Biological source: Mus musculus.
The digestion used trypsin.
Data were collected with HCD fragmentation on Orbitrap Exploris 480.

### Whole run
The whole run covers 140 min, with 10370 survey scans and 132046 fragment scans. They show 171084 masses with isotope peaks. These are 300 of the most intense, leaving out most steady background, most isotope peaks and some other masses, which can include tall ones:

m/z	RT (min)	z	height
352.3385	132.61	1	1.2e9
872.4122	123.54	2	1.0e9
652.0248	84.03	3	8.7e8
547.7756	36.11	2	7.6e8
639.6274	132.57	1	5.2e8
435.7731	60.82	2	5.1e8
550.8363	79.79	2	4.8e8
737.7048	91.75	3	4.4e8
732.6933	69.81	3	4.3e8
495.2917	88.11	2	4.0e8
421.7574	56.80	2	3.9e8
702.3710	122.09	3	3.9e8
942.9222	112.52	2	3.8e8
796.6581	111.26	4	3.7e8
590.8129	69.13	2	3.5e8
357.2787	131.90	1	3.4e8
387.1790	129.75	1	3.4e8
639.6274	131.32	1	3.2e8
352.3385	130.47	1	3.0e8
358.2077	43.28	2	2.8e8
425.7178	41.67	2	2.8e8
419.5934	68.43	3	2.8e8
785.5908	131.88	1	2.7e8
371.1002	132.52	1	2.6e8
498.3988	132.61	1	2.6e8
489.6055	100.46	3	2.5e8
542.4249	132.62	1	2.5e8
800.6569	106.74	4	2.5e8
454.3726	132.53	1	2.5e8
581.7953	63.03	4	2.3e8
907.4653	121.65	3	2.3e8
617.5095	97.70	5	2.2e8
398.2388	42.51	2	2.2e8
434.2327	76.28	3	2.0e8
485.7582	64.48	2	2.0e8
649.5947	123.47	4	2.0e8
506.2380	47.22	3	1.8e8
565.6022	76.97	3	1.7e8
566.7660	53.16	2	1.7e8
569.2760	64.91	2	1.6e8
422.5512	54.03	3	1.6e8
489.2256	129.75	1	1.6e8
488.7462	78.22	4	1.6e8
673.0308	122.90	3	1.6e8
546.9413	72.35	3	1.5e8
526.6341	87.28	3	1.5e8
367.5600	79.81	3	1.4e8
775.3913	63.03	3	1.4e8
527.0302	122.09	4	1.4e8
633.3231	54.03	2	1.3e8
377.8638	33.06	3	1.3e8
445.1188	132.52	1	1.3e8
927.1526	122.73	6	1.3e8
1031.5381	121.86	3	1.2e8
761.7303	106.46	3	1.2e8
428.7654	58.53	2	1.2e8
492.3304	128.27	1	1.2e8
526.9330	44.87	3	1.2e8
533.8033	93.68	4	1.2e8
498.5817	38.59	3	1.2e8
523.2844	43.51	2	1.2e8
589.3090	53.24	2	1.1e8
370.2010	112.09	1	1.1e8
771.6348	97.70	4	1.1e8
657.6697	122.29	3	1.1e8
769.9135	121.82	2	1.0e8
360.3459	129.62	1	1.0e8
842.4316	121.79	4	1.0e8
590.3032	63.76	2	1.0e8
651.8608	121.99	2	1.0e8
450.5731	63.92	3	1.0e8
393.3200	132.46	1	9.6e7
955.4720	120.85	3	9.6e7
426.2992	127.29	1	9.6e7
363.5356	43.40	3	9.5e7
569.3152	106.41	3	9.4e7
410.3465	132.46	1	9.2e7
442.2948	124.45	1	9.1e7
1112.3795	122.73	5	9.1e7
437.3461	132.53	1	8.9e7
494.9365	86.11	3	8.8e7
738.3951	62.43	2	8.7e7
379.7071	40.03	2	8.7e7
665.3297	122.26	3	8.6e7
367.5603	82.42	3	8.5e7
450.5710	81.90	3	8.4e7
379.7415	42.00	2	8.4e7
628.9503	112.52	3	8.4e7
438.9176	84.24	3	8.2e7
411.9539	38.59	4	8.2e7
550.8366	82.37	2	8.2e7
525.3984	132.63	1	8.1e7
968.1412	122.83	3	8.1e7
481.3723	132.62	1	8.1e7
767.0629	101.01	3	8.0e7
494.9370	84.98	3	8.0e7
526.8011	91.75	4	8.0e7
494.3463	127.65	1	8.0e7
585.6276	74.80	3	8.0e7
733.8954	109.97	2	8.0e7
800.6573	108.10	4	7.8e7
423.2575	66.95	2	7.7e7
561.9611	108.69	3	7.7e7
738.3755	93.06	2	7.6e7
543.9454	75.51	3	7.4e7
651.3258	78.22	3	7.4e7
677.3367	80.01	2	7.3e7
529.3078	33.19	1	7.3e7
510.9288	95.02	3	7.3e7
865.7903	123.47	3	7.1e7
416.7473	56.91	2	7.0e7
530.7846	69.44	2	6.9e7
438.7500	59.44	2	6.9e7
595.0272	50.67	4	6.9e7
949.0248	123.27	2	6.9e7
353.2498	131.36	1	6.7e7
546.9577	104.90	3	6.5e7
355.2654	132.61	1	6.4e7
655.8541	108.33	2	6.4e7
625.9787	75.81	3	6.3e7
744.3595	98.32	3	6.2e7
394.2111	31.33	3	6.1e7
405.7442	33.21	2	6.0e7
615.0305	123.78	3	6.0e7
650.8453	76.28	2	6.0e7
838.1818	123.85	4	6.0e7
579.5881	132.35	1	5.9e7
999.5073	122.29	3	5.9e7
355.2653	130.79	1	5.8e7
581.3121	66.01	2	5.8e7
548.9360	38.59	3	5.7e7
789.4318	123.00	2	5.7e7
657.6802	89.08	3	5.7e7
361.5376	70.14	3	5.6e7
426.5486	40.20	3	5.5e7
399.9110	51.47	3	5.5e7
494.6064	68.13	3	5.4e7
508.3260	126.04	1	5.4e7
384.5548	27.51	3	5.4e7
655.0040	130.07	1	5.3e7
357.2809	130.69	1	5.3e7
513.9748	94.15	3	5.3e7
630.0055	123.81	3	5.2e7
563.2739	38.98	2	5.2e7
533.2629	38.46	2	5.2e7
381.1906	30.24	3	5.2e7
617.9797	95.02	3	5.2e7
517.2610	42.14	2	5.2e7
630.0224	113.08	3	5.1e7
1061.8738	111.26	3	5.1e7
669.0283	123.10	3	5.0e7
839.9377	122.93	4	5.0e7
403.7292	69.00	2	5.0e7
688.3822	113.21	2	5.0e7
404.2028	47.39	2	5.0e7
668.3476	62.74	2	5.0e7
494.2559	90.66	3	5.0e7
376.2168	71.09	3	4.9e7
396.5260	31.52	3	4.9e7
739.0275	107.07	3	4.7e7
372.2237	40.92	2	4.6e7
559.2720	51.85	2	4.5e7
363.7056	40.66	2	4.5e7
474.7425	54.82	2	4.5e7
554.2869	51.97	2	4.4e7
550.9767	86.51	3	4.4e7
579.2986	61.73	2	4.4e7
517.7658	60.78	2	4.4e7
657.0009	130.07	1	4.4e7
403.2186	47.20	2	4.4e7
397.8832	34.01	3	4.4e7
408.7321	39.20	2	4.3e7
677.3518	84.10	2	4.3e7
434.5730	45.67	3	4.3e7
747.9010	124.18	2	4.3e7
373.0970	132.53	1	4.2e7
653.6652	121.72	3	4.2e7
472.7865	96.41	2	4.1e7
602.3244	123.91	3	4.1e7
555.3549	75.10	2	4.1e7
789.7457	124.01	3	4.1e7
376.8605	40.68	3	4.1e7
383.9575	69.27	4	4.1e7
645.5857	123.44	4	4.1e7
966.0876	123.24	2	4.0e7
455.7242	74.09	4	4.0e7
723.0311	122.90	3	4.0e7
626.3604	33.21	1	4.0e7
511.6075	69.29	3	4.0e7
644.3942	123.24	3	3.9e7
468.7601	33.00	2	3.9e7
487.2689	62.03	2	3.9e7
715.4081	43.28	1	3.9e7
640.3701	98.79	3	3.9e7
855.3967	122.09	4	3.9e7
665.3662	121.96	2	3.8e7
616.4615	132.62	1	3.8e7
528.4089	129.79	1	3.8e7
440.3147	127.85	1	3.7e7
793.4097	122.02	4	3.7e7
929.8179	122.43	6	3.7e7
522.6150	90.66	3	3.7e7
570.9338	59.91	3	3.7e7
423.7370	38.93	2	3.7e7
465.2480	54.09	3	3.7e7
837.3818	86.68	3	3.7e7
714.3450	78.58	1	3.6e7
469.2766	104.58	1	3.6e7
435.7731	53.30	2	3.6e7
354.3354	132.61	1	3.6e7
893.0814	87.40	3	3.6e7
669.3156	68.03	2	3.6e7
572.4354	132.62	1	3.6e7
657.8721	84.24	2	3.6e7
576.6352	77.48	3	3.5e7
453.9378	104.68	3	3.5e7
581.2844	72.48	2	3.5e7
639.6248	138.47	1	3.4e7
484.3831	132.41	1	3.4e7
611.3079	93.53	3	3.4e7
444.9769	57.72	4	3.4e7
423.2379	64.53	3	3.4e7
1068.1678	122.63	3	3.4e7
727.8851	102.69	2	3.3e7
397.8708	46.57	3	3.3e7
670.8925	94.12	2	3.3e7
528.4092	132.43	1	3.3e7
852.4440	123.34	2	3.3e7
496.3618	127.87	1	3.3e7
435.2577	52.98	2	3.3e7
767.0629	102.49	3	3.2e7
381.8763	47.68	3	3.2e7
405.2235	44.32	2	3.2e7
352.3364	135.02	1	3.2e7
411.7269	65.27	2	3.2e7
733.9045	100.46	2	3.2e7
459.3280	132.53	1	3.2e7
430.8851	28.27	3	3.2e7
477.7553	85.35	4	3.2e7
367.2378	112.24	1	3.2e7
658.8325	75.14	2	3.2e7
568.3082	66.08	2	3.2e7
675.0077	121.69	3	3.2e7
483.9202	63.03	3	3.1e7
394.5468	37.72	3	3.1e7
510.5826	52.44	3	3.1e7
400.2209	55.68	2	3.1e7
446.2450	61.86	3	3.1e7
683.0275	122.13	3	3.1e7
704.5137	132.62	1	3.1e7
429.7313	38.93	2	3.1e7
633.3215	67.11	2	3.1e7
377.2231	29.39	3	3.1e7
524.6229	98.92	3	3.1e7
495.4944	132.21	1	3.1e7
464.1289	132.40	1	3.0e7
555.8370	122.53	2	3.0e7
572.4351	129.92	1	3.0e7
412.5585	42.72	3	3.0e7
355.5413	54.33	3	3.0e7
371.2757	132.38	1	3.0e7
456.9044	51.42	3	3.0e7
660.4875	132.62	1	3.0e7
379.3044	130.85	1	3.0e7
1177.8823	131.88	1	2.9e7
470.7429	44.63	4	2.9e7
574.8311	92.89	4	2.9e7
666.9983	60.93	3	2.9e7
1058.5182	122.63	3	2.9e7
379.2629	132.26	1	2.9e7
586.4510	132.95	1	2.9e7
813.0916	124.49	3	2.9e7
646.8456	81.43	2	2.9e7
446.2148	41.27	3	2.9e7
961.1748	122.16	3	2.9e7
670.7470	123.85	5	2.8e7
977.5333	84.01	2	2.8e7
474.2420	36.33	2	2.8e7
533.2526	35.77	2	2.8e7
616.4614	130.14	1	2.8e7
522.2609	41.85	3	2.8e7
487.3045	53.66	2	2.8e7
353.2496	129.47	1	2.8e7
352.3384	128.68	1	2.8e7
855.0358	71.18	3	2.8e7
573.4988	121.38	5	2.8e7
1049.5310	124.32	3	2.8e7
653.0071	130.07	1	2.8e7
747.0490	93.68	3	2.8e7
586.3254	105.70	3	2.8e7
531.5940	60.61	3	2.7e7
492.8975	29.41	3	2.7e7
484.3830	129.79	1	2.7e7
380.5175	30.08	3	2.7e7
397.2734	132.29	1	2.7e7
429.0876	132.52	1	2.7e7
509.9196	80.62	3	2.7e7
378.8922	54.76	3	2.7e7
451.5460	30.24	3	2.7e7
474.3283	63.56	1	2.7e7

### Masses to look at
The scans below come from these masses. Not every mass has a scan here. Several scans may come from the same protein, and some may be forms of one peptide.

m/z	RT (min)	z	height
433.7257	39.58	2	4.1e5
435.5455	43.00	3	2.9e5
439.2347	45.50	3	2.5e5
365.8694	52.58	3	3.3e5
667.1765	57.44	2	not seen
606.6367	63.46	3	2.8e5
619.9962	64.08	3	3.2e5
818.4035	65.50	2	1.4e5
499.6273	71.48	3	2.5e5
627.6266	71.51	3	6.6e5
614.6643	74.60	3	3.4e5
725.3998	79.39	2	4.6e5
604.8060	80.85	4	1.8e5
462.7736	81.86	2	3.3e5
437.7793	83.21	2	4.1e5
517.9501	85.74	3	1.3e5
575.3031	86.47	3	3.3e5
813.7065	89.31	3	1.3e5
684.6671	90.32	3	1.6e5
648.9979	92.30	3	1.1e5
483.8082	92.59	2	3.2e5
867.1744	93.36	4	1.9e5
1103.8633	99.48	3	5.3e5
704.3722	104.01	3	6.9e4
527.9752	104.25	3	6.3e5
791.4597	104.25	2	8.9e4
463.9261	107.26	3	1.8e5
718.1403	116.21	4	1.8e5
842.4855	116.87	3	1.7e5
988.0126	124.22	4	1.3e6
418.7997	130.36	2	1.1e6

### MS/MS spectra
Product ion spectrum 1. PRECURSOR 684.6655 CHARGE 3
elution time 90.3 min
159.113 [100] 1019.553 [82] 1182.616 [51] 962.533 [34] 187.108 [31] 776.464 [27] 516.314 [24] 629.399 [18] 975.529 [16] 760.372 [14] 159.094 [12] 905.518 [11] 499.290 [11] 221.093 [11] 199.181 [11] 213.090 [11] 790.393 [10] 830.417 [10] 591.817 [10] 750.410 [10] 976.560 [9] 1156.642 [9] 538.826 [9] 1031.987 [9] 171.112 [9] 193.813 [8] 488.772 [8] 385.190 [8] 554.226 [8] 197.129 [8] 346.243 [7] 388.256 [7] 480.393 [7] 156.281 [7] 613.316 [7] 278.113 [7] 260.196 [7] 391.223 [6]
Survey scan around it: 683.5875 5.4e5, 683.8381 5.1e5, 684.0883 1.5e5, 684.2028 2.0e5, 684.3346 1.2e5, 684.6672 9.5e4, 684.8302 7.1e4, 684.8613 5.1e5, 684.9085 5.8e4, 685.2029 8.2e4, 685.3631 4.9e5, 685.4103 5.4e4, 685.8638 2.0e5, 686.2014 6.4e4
First choice: SLQMDQVFWESQGGAAGLK (55%)
From: Golgi-associated kinase 1A (Gask1a, Q3UY90), if the peptide is right
Fragment assignments: {"y3++": 159.113, "y6+": 516.314, "imm. W": 159.094, "y6-NH3+": 499.290, "y4+": 388.256, "y2+": 260.196}
Likely co-fragmented peptide: SVYGGEFIQQLK/2 at m/z 684.86, with b2+ 187.108, y5+ 629.399, y6+ 776.464, y8+ 962.533, y9+ 1019.553, y10+ 1182.616

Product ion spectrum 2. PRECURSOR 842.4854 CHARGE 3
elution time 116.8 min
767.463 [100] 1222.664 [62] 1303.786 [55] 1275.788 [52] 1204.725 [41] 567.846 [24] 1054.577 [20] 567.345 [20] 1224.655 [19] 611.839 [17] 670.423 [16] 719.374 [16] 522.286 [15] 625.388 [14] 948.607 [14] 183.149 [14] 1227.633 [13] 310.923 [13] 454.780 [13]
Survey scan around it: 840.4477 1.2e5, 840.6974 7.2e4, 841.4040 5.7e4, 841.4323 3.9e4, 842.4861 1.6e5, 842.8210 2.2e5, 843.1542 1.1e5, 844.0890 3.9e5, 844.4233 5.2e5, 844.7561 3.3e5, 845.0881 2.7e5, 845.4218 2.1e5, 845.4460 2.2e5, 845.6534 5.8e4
First choice: GVAGALRPLLQGAVPAASEPPVLDVK (90%)
From: Cytochrome b-c1 complex subunit Rieske, mitochondrial (Uqcrfs1, Q9CR68)
Fragment assignments: {"y7+": 767.463, "y12+": 1222.664, "b14+": 1303.786, "a14+": 1275.788, "b13+": 1204.725, "b12++ M+1": 567.846, "y10+": 1054.577, "b12++": 567.345, "y12++": 611.839, "y6+": 670.423, "b7+": 625.388, "b10+": 948.607}

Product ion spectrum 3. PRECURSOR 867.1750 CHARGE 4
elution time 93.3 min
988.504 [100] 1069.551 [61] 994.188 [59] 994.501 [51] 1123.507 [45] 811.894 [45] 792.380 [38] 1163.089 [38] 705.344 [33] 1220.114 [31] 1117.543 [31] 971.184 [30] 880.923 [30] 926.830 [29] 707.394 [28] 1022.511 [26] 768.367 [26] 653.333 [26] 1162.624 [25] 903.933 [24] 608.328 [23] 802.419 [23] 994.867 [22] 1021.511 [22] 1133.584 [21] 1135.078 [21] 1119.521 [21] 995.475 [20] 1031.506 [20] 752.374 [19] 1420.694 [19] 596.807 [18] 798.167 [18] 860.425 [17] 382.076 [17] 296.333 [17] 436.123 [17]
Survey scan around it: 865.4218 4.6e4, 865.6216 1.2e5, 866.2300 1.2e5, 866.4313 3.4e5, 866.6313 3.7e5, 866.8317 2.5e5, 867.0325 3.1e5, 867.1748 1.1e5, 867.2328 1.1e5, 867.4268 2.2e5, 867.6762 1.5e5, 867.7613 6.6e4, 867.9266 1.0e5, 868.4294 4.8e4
First choice: RGASHVVLENEIDSDPSLNDSLEPVSPEFQGK (90%)
From: ATP-binding cassette sub-family A member 9 (Abca9, Q8K449)
Fragment assignments: {"y9+": 988.504, "b15++": 811.894, "y7+": 792.380, "y6+": 705.344, "y10+": 1117.543, "b7+": 707.394, "b17++": 903.933, "b6+": 608.328, "b13+": 1420.694, "b11++": 596.807, "b16++": 860.425}

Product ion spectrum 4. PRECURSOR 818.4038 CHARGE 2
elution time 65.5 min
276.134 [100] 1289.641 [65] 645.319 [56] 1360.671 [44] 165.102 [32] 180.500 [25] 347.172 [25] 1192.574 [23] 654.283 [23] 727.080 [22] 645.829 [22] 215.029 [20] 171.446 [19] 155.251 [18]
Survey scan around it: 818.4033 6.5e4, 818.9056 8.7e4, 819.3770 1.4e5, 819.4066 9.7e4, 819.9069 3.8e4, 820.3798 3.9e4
First choice: FQAPSGEEKESWIK (60%)
From: Pleckstrin homology domain-containing family O member 2 (Plekho2, Q8K124), if the peptide is right
Fragment assignments: {"b2+": 276.134, "y11+": 1289.641, "y11++": 645.319, "y12+": 1360.671, "b3+": 347.172, "y10+": 1192.574}

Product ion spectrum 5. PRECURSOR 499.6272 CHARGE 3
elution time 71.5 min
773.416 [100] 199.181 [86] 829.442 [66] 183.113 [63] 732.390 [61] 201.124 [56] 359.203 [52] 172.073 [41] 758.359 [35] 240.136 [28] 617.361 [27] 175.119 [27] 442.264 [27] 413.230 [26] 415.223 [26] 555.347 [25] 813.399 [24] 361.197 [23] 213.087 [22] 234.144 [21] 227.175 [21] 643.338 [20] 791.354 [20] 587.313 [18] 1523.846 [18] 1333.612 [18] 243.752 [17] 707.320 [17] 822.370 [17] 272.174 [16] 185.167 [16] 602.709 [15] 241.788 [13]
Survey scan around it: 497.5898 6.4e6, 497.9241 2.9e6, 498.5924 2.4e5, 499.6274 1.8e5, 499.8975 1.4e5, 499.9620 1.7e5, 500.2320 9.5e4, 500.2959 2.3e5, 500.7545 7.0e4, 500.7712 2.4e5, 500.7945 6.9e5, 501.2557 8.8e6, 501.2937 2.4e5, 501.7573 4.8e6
First choice: IIKEALPDGVNISK (90%)
From: DNA polymerase epsilon subunit 3 (Pole3, Q9JKP7)
Fragment assignments: {"a2+": 199.181, "y8+": 829.442, "y7+": 732.390, "y6+": 617.361, "internal-IKEA": 442.264, "y8++": 415.223, "b5+": 555.347, "y2+": 234.144, "b2+": 227.175}

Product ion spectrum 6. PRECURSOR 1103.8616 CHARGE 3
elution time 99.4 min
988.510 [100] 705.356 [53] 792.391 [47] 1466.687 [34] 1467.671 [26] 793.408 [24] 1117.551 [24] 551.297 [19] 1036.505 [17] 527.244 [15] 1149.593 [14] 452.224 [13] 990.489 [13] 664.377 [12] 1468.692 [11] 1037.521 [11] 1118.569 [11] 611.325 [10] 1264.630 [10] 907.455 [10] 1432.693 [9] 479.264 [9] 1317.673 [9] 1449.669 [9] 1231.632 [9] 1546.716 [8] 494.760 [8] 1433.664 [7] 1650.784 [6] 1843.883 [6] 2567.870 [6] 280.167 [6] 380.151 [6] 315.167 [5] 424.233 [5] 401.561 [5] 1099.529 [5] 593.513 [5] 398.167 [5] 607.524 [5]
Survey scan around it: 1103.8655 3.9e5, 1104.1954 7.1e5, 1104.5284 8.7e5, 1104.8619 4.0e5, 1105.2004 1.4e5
Against scan 3, the neutral mass is about 156.11 Da lighter. Shared peaks include that scan's y6+, y7+, y9+ and y10+. Moved by the same mass: that scan's b6+ to 452.224 (b5+ here), b7+ to 551.297 (b6+ here).
First choice: GASHVVLENEIDSDPSLNDSLEPVSPEFQGK (99%)
From: ATP-binding cassette sub-family A member 9 (Abca9, Q8K449)
Fragment assignments: {"y9+": 988.510, "y6+": 705.356, "y7+": 792.391, "b14+": 1466.687, "b8+": 793.408, "y10+": 1117.551, "b6+": 551.297, "b10+": 1036.505, "internal-PSLND": 527.244, "b11+": 1149.593, "b5+": 452.224, "b7+": 664.377, "b12+": 1264.630, "b9+": 907.455, "y13+": 1432.693, "y4+": 479.264, "y12+": 1317.673, "b14-NH3+": 1449.669, "y14+": 1546.716, "y9++": 494.760, "b16+": 1650.784, "y17+": 1843.883, "y3-NH3+": 315.167, "a5+": 424.233, "y10-H2O+": 1099.529}

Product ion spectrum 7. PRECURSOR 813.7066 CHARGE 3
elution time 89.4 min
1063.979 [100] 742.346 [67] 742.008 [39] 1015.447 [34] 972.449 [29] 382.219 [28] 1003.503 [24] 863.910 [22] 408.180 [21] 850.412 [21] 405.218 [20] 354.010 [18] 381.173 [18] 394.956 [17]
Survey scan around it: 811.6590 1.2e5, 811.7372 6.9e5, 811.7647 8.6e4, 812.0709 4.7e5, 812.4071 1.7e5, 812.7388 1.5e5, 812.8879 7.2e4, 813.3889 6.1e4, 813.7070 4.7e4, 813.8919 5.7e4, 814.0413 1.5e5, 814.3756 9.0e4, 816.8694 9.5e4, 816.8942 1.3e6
First choice: ASGPPSSETQEEFVDDFRVGER (60%)
From: CAP-Gly domain-containing linker protein 1 (Clip1, Q922J3), if the peptide is right
Fragment assignments: {"y18++": 1063.979, "y19+++ M+1": 742.346, "y19+++": 742.008, "y17++": 1015.447, "y6++": 382.219, "y14++": 863.910}

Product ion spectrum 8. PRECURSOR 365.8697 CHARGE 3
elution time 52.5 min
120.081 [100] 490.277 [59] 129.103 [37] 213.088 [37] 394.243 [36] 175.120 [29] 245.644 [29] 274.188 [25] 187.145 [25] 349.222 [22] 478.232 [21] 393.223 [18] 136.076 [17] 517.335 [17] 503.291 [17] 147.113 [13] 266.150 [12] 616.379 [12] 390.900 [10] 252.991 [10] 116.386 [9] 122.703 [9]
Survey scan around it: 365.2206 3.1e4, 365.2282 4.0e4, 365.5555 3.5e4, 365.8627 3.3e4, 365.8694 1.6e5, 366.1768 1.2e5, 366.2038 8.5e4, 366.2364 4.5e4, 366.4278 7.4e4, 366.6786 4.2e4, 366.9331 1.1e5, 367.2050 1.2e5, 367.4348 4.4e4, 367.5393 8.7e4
First choice: KPPAPDPFAR (90%)
From: Rho-associated protein kinase 2 (Rock2, P70336)
Fragment assignments: {"imm. F": 120.081, "y4+": 490.277, "internal-PD": 213.088, "b4+": 394.243, "y1+": 175.120, "y4++": 245.644, "internal-PPAPD": 478.232, "y3+": 393.223, "internal-PPA": 266.150}

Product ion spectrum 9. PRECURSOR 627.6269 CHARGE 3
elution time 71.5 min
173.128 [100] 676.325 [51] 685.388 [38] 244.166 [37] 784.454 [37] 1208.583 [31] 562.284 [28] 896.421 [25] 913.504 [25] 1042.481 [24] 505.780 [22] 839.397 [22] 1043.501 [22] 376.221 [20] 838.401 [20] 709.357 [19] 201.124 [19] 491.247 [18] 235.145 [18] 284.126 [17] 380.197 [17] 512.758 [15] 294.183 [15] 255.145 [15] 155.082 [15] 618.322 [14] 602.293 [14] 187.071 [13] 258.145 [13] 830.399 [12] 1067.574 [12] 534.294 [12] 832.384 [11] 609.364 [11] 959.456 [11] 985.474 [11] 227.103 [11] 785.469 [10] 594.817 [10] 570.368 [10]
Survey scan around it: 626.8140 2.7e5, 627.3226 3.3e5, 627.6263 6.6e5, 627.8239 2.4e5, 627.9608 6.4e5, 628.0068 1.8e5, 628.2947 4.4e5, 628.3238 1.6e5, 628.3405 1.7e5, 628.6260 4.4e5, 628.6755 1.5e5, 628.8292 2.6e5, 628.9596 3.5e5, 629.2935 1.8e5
First choice: SLELHEEFGYNADTQK (99%)
From: Arfaptin-1 (Arfip1, G5E8V9)
Fragment assignments: {"a2+": 173.128, "y6+": 676.325, "y5+": 562.284, "y8+": 896.421, "b9+": 1042.481, "y7+": 839.397, "y3+": 376.221, "b7+": 838.401, "b6+": 709.357, "b2+": 201.124, "y4+": 491.247, "internal-ELH": 380.197, "internal-AD": 187.071, "y2-NH3+": 258.145, "b8+": 985.474}

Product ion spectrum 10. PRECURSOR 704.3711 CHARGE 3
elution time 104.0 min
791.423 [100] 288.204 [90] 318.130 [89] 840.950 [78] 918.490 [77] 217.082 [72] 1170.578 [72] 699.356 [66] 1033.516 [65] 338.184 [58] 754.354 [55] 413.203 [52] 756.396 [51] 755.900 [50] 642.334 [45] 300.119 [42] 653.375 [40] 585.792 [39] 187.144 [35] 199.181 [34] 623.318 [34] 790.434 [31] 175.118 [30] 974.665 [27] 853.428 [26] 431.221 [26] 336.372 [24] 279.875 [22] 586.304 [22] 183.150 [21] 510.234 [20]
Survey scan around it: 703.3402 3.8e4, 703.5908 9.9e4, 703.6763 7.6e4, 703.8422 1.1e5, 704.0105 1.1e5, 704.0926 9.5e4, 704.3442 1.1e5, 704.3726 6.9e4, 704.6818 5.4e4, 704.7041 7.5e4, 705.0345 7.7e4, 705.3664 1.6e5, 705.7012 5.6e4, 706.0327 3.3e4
First choice: TDTLVAINIHDGAHHLDLR (99%)
From: Lysosomal Pro-X carboxypeptidase (Prcp, Q7TMR0)
Fragment assignments: {"y14++": 791.423, "y2+": 288.204, "b3+": 318.130, "y15++": 840.950, "y8+": 918.490, "b2+": 217.082, "y10+": 1170.578, "y12++": 699.356, "y9+": 1033.516, "b4-H2O+": 413.203, "y13++ M+1": 756.396, "y13++": 755.900, "y11++": 642.334, "b3-H2O+": 300.119, "y5+": 653.375, "y10++": 585.792, "y6+": 790.434, "y1+": 175.118}

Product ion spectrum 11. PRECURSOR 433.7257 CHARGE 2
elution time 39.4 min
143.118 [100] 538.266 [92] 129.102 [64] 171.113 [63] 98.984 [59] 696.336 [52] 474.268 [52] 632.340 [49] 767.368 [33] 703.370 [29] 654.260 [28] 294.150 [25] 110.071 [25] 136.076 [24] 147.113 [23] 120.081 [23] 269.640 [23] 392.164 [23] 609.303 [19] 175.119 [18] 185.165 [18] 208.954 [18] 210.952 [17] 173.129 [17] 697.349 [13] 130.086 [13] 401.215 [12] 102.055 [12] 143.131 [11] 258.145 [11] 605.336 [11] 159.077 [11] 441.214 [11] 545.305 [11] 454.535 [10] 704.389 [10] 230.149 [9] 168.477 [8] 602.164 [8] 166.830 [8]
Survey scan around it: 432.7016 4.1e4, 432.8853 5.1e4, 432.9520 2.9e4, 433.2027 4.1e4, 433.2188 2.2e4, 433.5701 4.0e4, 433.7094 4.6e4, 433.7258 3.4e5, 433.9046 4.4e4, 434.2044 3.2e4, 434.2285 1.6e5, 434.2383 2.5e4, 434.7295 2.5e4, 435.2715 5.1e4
First choice: VASAPFM(ox)K (99%)
From: ATP-binding cassette sub-family A member 9 (Abca9, Q8K449)
Fragment assignments: {"a2+": 143.118, "y4+": 538.266, "y1-H2O+": 129.102, "b2+": 171.113, "y6+": 696.336, "y4-CH4SO+": 474.268, "y6-CH4SO+": 632.340, "y7+": 767.368, "y2+": 294.150, "y1+": 147.113, "imm. F": 120.081, "y4++": 269.640, "internal-PFM(ox)": 392.164, "y5+": 609.303, "y1-NH3+": 130.086, "b3+": 258.145, "internal-AS": 159.077, "y3+": 441.214, "y5-CH4SO+": 545.305, "a3+": 230.149}

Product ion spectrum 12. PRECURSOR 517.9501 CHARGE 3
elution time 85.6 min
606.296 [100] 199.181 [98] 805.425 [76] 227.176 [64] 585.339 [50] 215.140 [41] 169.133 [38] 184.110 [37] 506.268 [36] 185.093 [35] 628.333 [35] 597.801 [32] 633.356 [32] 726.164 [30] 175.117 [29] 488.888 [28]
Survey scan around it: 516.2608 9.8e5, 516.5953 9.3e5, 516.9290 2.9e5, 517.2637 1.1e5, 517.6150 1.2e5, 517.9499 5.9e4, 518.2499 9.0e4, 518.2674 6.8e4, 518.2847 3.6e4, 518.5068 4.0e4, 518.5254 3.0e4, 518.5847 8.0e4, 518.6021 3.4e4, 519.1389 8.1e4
First choice: no peptide assigned

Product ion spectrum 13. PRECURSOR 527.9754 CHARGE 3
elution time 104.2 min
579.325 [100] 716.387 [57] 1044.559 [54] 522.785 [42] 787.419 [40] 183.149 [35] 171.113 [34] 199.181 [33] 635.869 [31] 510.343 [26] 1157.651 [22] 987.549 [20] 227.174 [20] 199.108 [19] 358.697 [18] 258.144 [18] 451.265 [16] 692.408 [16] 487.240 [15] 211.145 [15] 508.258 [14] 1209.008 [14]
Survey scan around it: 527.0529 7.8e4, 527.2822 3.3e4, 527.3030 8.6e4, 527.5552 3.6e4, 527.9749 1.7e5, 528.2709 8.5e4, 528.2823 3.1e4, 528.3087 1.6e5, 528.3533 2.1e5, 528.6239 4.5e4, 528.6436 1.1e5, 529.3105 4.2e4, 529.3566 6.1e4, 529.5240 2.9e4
First choice: TPILLGSLAHQIYR (99%)
From: 3-hydroxyisobutyrate dehydrogenase, mitochondrial (Hibadh, Q99L13)
Fragment assignments: {"y4+": 579.325, "y5+": 716.387, "y9+": 1044.559, "y9++": 522.785, "y6+": 787.419, "internal-PI-CO": 183.149, "a2+": 171.113, "internal-IL-CO": 199.181, "y11++": 635.869, "y10+": 1157.651, "y8+": 987.549, "internal-IL": 227.174, "b2+": 199.108, "y5++": 358.697, "internal-LGS": 258.144, "y3+": 451.265, "y12++": 692.408, "internal-PI": 211.145}

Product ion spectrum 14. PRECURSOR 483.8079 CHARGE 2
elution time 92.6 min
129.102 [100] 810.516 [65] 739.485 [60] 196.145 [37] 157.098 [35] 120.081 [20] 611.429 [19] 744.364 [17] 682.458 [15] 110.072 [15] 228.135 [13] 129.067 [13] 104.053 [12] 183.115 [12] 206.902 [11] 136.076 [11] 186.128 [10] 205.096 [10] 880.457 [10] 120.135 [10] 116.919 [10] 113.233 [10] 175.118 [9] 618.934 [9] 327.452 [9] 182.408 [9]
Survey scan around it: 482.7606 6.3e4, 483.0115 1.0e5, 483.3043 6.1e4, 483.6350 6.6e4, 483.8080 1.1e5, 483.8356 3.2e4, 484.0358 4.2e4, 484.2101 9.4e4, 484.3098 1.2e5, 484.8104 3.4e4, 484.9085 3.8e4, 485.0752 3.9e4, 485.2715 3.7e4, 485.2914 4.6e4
First choice: GVAGALRPLL (85%)
From: Cytochrome b-c1 complex subunit Rieske, mitochondrial (Uqcrfs1, Q9CR68)
Fragment assignments: {"a2+": 129.102, "y8+": 810.516, "y7+": 739.485, "b2+": 157.098, "y5+": 611.429, "y6+": 682.458, "b3+": 228.135, "internal-AG": 129.067}

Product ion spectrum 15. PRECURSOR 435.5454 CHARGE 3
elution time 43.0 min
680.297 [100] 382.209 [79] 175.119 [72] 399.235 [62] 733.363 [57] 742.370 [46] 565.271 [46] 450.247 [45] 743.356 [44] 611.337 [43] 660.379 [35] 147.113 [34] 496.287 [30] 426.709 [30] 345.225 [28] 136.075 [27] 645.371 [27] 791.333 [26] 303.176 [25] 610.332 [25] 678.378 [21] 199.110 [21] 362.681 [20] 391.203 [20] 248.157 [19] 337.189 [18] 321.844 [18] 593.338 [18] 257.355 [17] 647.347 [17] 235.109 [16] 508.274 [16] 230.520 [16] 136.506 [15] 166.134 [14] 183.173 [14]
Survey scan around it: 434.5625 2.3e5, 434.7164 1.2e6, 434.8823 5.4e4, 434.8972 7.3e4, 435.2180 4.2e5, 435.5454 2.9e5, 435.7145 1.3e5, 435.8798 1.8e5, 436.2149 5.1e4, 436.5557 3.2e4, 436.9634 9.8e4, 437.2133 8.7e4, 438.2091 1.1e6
First choice: KGVNPEDDFQR (99%)
From: Probable rRNA-processing protein EBP2 (Ebna1bp2, Q9D903)
Fragment assignments: {"y5+": 680.297, "b4-NH3+": 382.209, "y1+": 175.119, "b4+": 399.235, "y4+": 565.271, "y3+": 450.247, "b5+": 496.287, "y6-H2O+": 791.333, "y2+": 303.176}

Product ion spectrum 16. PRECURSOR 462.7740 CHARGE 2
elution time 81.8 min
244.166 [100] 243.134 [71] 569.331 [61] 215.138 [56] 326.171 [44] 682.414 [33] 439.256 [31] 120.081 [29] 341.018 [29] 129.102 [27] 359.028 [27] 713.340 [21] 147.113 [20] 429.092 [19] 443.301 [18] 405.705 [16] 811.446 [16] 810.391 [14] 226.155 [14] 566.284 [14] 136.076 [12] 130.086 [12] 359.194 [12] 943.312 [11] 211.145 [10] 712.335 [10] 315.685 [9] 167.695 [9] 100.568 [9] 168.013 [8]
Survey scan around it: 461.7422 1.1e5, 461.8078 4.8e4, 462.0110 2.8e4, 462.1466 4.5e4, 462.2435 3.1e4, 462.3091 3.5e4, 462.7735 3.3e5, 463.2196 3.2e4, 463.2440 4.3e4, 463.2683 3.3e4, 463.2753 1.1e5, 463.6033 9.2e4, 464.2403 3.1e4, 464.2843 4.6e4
First choice: IELPIDPK (99%)
From: Heterogeneous nuclear ribonucleoprotein A/B (Hnrnpab, Q99020)
Fragment assignments: {"y2+": 244.166, "b2+": 243.134, "y5+": 569.331, "a2+": 215.138, "internal-PID": 326.171, "y6+": 682.414, "internal-LPID": 439.256, "y1-H2O+": 129.102, "y1+": 147.113, "y7+": 811.446, "y2-H2O+": 226.155, "y1-NH3+": 130.086, "y3+": 359.194, "internal-LP": 211.145}

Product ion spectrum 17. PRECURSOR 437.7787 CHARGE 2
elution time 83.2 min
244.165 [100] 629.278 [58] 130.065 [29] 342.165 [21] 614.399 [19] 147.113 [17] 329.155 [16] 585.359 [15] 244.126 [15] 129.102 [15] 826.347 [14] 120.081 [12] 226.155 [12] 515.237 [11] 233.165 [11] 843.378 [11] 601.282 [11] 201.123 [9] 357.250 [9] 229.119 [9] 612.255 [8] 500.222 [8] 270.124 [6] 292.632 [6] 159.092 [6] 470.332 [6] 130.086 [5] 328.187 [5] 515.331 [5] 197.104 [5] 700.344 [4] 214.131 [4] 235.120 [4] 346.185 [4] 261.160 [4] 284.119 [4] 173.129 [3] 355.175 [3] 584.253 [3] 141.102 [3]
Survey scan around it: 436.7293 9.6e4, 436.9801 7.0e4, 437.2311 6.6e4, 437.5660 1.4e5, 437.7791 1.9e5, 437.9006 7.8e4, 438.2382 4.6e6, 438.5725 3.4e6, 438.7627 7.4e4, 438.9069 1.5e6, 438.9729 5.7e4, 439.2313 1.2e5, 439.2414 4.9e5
First choice: FIVIQVR (80%)
From: Rho GTPase-activating protein 18 (Arhgap18, Q8K0Q5), if the peptide is right
Fragment assignments: {"y5+": 614.399, "imm. F": 120.081, "a2+": 233.165, "y4+": 515.331, "b2+": 261.160}

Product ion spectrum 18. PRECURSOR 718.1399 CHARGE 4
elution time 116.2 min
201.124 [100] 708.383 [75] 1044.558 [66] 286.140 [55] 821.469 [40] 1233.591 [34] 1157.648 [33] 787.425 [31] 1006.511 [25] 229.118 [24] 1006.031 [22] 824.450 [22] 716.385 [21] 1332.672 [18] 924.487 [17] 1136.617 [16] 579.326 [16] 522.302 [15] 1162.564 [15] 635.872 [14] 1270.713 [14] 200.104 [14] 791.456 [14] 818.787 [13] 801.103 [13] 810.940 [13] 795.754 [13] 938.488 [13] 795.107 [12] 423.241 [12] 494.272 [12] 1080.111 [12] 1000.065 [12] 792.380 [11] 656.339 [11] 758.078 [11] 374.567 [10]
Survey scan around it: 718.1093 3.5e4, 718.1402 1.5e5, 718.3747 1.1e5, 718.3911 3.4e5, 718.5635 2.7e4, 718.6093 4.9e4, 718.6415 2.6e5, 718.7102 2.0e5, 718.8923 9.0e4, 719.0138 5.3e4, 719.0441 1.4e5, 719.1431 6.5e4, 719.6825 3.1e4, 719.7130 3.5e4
Compared with scan 13, the neutral mass is about 1287.63 Da heavier. The peaks in common include scan 13's y4+, y5+, y6+, y9+, y10+ and y11++.
First choice: DLGLAQDSATSTKTPILLGSLAHQIYR (99%)
From: 3-hydroxyisobutyrate dehydrogenase, mitochondrial (Hibadh, Q99L13)
Fragment assignments: {"a2+": 201.124, "y9+": 1044.558, "b3+": 286.140, "y10+": 1157.648, "y6+": 787.425, "b2+": 229.118, "y23+++": 824.450, "y5+": 716.385, "y21++": 1136.617, "y4+": 579.326, "y11++": 635.872, "y11+": 1270.713, "internal-AQ": 200.104, "y14++": 791.456, "y8++": 494.272, "y18++": 1000.065, "y21+++": 758.078}
Likely co-fragmented peptide: AAYNLVRDDGSAVIWVTFR/3 at m/z 718.38, with y4+ 522.302, y5+ 708.383, y6+ 821.469, b12+ 1233.591

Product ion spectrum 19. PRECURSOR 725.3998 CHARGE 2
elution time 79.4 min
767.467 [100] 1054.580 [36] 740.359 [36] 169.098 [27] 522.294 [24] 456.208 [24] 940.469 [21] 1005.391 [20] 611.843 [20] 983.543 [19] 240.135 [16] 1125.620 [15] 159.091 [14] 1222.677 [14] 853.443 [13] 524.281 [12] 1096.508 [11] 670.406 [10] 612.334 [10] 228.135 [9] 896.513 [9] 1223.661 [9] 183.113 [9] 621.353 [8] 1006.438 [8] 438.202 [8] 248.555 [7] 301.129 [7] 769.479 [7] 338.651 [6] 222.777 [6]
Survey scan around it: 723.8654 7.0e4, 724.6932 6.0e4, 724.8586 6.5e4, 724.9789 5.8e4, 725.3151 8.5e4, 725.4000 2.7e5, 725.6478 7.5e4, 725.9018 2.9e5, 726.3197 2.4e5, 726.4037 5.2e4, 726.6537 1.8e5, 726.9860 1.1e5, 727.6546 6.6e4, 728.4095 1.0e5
Relative to scan 2, this peptide measures about 1075.65 Da lighter. The peaks in common include scan 2's y7+, y10+, y12+ and y12++. Moved by the same mass: scan 2's b14+ to 228.135 (b3+ here).
First choice: GAVPAASEPPVLDVK (99%)
From: Cytochrome b-c1 complex subunit Rieske, mitochondrial (Uqcrfs1, Q9CR68)
Fragment assignments: {"y7+": 767.467, "y10+": 1054.580, "internal-PA": 169.098, "internal-PPVLD": 522.294, "internal-PAASE": 456.208, "y12++": 611.843, "y9+": 983.543, "internal-PAA": 240.135, "y11+": 1125.620, "y12+": 1222.677, "y6+": 670.406, "b3+": 228.135, "y8+": 896.513}

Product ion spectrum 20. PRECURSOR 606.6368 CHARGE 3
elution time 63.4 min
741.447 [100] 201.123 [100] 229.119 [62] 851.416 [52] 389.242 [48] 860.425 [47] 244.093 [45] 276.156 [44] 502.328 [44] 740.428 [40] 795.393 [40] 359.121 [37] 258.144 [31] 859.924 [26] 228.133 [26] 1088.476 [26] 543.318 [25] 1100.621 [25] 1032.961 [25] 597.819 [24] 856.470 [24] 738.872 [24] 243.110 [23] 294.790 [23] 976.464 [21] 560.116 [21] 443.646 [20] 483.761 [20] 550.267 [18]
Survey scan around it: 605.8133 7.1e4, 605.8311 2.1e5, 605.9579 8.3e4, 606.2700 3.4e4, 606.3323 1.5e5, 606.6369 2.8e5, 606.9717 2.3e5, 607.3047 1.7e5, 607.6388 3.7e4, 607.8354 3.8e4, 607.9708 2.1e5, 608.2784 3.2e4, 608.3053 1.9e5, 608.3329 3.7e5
First choice: VENEDMNKDQILLEK (90%)
From: Septin-2 (Septin2, P42208)
Fragment assignments: {"a2+": 201.123, "b2+": 229.119, "y14-NH3++": 851.416, "y3+": 389.242, "y14++ M+1": 860.425, "internal-EN": 244.093, "y2+": 276.156, "y4+": 502.328, "y13++": 795.393, "internal-NED": 359.121, "y2-H2O+": 258.144, "y14++": 859.924, "y9+": 1100.621}

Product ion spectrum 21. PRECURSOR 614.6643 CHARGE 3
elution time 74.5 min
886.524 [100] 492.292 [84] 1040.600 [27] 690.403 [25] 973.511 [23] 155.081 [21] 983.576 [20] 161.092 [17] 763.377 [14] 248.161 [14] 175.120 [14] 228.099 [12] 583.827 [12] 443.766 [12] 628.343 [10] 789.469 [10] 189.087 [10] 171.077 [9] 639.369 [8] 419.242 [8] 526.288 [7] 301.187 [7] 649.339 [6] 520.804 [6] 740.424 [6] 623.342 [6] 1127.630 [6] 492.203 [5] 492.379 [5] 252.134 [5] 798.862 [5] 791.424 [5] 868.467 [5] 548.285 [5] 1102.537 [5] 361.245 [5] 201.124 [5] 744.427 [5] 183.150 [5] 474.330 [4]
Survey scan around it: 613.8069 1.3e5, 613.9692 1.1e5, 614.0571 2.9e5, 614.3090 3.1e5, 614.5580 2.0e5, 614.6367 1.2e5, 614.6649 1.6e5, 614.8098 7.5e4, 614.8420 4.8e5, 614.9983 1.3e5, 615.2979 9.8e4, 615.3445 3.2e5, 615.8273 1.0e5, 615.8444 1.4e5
First choice: VKTPSQVEPLNTEIMR (90%)
From: ATP-binding cassette sub-family A member 9 (Abca9, Q8K449) (or a close relative)
Fragment assignments: {"y8+": 973.511, "y6+": 763.377, "y1+": 175.120, "y3+": 419.242, "y5+": 649.339, "b7+": 740.424, "b6-H2O+": 623.342, "y4+": 548.285, "y9+": 1102.537}

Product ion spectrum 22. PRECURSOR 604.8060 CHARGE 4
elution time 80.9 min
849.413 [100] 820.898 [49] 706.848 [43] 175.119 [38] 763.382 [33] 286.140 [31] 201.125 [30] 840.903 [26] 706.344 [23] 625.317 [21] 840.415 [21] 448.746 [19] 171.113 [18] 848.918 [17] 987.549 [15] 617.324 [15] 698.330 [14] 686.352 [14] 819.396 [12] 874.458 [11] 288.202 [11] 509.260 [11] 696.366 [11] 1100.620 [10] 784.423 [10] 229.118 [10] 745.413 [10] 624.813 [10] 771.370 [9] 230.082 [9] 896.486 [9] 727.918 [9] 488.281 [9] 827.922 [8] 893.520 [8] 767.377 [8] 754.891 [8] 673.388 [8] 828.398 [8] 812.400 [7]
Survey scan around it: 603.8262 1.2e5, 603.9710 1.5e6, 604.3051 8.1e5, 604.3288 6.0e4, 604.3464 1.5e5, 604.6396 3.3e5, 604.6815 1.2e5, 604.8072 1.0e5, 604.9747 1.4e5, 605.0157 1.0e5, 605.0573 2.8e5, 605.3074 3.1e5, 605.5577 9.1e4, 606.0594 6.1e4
Compared with scan 20, the neutral mass is about 598.31 Da heavier. Shared peaks include that scan's b2+. Moved by the same mass: that scan's y2+ to 874.458 (y7+ here), y3+ to 987.549 (y8+ here), y4+ to 1100.620 (y9+ here).
First choice: VENEDMNKDQILLEKEAELR (90%)
From: Septin-2 (Septin2, P42208)
Fragment assignments: {"y1+": 175.119, "a2+": 201.125, "y8+": 987.549, "y5+": 617.324, "y7+": 874.458, "y2+": 288.202, "y9+": 1100.620, "b2+": 229.118, "y6+": 745.413, "y4+": 488.281}

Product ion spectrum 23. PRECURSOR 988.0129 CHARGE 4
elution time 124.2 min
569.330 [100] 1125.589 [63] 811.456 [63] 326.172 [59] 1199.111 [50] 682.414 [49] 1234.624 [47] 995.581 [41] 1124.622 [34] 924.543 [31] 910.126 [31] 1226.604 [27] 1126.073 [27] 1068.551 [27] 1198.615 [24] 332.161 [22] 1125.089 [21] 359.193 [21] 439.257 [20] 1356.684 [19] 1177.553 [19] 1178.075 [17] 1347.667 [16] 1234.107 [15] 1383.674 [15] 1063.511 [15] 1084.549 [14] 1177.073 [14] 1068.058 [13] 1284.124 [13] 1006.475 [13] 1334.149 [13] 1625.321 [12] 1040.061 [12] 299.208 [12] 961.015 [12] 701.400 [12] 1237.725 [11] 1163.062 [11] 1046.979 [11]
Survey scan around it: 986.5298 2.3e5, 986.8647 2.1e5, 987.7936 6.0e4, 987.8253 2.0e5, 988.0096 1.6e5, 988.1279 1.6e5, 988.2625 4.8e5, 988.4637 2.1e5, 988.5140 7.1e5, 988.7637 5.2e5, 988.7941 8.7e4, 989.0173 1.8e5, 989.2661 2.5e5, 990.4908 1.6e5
Compared with scan 16, the neutral mass is about 3024.49 Da heavier. Shared peaks include scan 16's y3+, y5+, y6+ and y7+.
First choice: IFVGGLNPEATEEKIREYFGQFGEIEAIELPIDPK (90%)
From: Heterogeneous nuclear ribonucleoprotein A/B (Hnrnpab, Q99020)
Fragment assignments: {"y5+": 569.330, "y7+": 811.456, "internal-PID": 326.172, "y6+": 682.414, "y9+": 995.581, "y10+": 1124.622, "y8+": 924.543, "b20++": 1126.073, "y3+": 359.193, "internal-LPID": 439.257, "b24++": 1356.684, "b24-H2O++": 1347.667, "b29-H2O++": 1625.321, "b7+": 701.400}

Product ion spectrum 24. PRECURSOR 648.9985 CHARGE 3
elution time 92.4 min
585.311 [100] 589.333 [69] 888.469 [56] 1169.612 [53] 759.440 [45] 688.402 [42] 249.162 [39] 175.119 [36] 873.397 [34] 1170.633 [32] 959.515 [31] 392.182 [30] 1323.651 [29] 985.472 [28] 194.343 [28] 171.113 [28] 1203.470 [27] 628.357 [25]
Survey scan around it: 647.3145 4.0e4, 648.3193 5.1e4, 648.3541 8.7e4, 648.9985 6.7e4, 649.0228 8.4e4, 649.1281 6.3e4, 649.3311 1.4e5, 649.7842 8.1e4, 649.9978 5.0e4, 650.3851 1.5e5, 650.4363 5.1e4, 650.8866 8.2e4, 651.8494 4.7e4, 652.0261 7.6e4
First choice: MEVDRQNLAEAVTLAER (90%)
From: Golgin subfamily A member 5 (Golga5, Q9QYE6)
Fragment assignments: {"y11-NH3++": 585.311, "y5+": 589.333, "y11-NH3+": 1169.612, "y7+": 759.440, "y6+": 688.402, "y1+": 175.119, "b7+": 873.397, "y9+": 959.515, "internal-AV": 171.113}

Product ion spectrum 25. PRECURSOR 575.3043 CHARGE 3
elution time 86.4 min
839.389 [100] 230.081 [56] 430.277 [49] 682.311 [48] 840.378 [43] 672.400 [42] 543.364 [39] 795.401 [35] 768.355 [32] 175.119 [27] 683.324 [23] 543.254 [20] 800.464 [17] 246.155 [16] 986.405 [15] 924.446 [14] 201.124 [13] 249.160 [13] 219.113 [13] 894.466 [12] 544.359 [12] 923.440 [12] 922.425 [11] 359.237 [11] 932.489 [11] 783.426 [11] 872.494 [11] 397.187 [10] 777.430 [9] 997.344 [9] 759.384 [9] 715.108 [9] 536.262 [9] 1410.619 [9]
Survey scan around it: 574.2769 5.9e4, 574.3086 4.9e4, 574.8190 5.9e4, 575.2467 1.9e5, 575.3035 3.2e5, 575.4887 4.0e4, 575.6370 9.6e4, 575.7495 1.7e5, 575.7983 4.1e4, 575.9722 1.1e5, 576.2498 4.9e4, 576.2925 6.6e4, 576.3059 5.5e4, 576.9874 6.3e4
First choice: ATSHVGEIEQELALAR (99%)
From: CAP-Gly domain-containing linker protein 1 (Clip1, Q922J3)
Fragment assignments: {"y4+": 430.277, "b7+": 682.311, "y6+": 672.400, "y5+": 543.364, "b8+": 795.401, "y1+": 175.119, "b13++": 683.324, "y7+": 800.464, "y2+": 246.155, "b9+": 924.446, "y3+": 359.237, "y7-NH3+": 783.426, "b4+": 397.187}

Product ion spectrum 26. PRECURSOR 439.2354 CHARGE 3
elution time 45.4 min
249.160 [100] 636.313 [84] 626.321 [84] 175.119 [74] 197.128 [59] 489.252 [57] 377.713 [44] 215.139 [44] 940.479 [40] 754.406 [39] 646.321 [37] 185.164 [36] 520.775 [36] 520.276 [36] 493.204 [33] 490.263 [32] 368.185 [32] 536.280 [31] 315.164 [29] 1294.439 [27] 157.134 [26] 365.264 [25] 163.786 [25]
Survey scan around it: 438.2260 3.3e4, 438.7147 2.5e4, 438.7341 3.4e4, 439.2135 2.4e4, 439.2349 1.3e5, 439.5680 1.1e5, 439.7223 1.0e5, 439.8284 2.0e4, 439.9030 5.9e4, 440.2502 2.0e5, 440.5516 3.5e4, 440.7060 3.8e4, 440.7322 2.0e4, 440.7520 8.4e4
First choice: YLVADKHWQR (99%)
From: Lysosomal Pro-X carboxypeptidase (Prcp, Q7TMR0)
Fragment assignments: {"a2+": 249.160, "y4+": 626.321, "y1+": 175.119, "y3+": 489.252, "y5++": 377.713, "y7+": 940.479, "y5+": 754.406, "y8++ M+1": 520.775, "y8++": 520.276}

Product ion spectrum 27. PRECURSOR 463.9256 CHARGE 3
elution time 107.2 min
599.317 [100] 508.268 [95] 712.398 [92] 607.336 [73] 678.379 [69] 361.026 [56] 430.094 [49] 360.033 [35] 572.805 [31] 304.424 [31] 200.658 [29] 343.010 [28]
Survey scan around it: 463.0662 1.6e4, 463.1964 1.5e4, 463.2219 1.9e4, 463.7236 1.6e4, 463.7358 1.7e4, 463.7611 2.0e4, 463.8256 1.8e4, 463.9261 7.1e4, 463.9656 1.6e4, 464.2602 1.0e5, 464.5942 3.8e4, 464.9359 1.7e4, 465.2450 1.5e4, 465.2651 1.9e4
First choice: ARELELAVFWR (90%)
From: Serine/threonine-protein kinase N1 (Pkn1, P70268)
Fragment assignments: {"b5+": 599.317, "y3+": 508.268, "b6+": 712.398, "y4+": 607.336, "y5+": 678.379, "y9-H2O++": 572.805}

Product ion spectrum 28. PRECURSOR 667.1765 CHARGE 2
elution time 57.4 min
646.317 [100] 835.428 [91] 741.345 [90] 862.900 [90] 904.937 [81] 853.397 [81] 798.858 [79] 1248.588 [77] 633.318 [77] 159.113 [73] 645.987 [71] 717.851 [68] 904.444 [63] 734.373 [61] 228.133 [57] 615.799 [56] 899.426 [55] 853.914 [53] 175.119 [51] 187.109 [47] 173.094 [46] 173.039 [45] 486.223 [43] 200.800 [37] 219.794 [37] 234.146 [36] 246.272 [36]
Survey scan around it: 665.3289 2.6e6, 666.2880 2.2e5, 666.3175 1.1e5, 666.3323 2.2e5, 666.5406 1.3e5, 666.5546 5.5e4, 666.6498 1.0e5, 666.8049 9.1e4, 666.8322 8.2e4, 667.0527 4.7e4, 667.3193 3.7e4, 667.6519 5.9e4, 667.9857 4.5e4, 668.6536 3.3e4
First choice: no peptide assigned

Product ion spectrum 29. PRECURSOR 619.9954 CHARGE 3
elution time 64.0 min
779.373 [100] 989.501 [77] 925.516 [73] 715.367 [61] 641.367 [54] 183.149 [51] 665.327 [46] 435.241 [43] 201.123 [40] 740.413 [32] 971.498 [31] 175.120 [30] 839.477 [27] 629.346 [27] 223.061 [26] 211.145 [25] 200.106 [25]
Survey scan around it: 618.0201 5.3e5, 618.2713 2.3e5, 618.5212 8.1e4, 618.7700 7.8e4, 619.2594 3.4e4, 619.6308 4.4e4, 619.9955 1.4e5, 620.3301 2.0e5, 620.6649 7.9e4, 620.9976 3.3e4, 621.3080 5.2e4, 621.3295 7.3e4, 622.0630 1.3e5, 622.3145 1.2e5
Against scan 21, the neutral mass is about 15.99 Da heavier. Shared peaks include scan 21's y1+. Shifted by that mass: scan 21's y3+ to 435.241, y5+ to 665.327, y6+ to 779.373, y8+ to 989.501.
First choice: VKTPSQVEPLNTEIM(ox)R (90%)
From: ATP-binding cassette sub-family A member 9 (Abca9, Q8K449) (or a close relative)
Fragment assignments: {"y6+": 779.373, "y8+": 989.501, "y8-CH4SO+": 925.516, "b6+": 641.367, "y5+": 665.327, "y3+": 435.241, "y8-H2O+": 971.498, "y1+": 175.120, "b2-NH3+": 211.145}

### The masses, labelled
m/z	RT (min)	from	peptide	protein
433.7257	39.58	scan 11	VASAPFM(ox)K	Abca9
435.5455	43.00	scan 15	KGVNPEDDFQR	Ebna1bp2
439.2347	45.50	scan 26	YLVADKHWQR	Prcp
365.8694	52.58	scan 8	KPPAPDPFAR	Rock2
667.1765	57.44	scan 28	unlabelled	-
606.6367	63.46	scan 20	VENEDMNKDQILLEK	Septin2
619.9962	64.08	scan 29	VKTPSQVEPLNTEIM(ox)R	Abca9 (or a close relative)
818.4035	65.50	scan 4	FQAPSGEEKESWIK (uncertain)	Plekho2, if the peptide is right
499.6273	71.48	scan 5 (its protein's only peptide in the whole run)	IIKEALPDGVNISK	Pole3 (rests on one peptide)
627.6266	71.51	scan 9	SLELHEEFGYNADTQK	Arfip1
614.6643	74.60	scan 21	VKTPSQVEPLNTEIMR	Abca9 (or a close relative)
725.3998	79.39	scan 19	GAVPAASEPPVLDVK	Uqcrfs1
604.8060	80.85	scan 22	VENEDMNKDQILLEKEAELR	Septin2
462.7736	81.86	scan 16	IELPIDPK	Hnrnpab
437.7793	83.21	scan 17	FIVIQVR (uncertain)	Arhgap18, if the peptide is right
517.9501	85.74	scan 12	unlabelled	-
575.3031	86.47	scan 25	ATSHVGEIEQELALAR	Clip1
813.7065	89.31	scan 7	ASGPPSSETQEEFVDDFRVGER (uncertain)	Clip1, if the peptide is right
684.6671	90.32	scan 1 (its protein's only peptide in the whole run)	SLQMDQVFWESQGGAAGLK (uncertain)	Gask1a, if the peptide is right (rests on one peptide)
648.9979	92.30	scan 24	MEVDRQNLAEAVTLAER	Golga5
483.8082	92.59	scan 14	GVAGALRPLL	Uqcrfs1
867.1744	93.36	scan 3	RGASHVVLENEIDSDPSLNDSLEPVSPEFQGK	Abca9
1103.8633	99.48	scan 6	GASHVVLENEIDSDPSLNDSLEPVSPEFQGK	Abca9
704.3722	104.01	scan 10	TDTLVAINIHDGAHHLDLR	Prcp
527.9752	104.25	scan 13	TPILLGSLAHQIYR	Hibadh
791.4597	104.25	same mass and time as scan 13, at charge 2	TPILLGSLAHQIYR	Hibadh
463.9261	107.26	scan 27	ARELELAVFWR	Pkn1
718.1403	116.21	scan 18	DLGLAQDSATSTKTPILLGSLAHQIYR	Hibadh
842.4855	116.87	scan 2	GVAGALRPLLQGAVPAASEPPVLDVK	Uqcrfs1
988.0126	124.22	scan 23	IFVGGLNPEATEEKIREYFGQFGEIEAIELPIDPK	Hnrnpab
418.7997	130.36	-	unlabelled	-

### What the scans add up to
- Scans 2, 14 and 19: 3 peptides of Cytochrome b-c1 complex subunit Rieske, mitochondrial (Uqcrfs1, Q9CR68). These scans cover residues 21-46 of its 274 residues.
- Scans 3, 6, 11, 21 and 29: 4 peptides of ATP-binding cassette sub-family A member 9 (Abca9, Q8K449). These scans cover residues 94-101, 447-478 and 1521-1536 of its 1623 residues. 1 of the peptides could also come from a close relative.
- Scans 10 and 26: 2 peptides of Lysosomal Pro-X carboxypeptidase (Prcp, Q7TMR0). These scans cover residues 70-79 and 440-458 of its 491 residues.
- Scans 13 and 18: 2 peptides of 3-hydroxyisobutyrate dehydrogenase, mitochondrial (Hibadh, Q99L13). These scans cover residues 284-310 of its 335 residues.
- Scans 16 and 23: 2 peptides of Heterogeneous nuclear ribonucleoprotein A/B (Hnrnpab, Q99020). These scans cover residues 161-195 of its 285 residues.
- Scans 20 and 22: 2 peptides of Septin-2 (Septin2, P42208). These scans cover residues 311-330 of its 361 residues.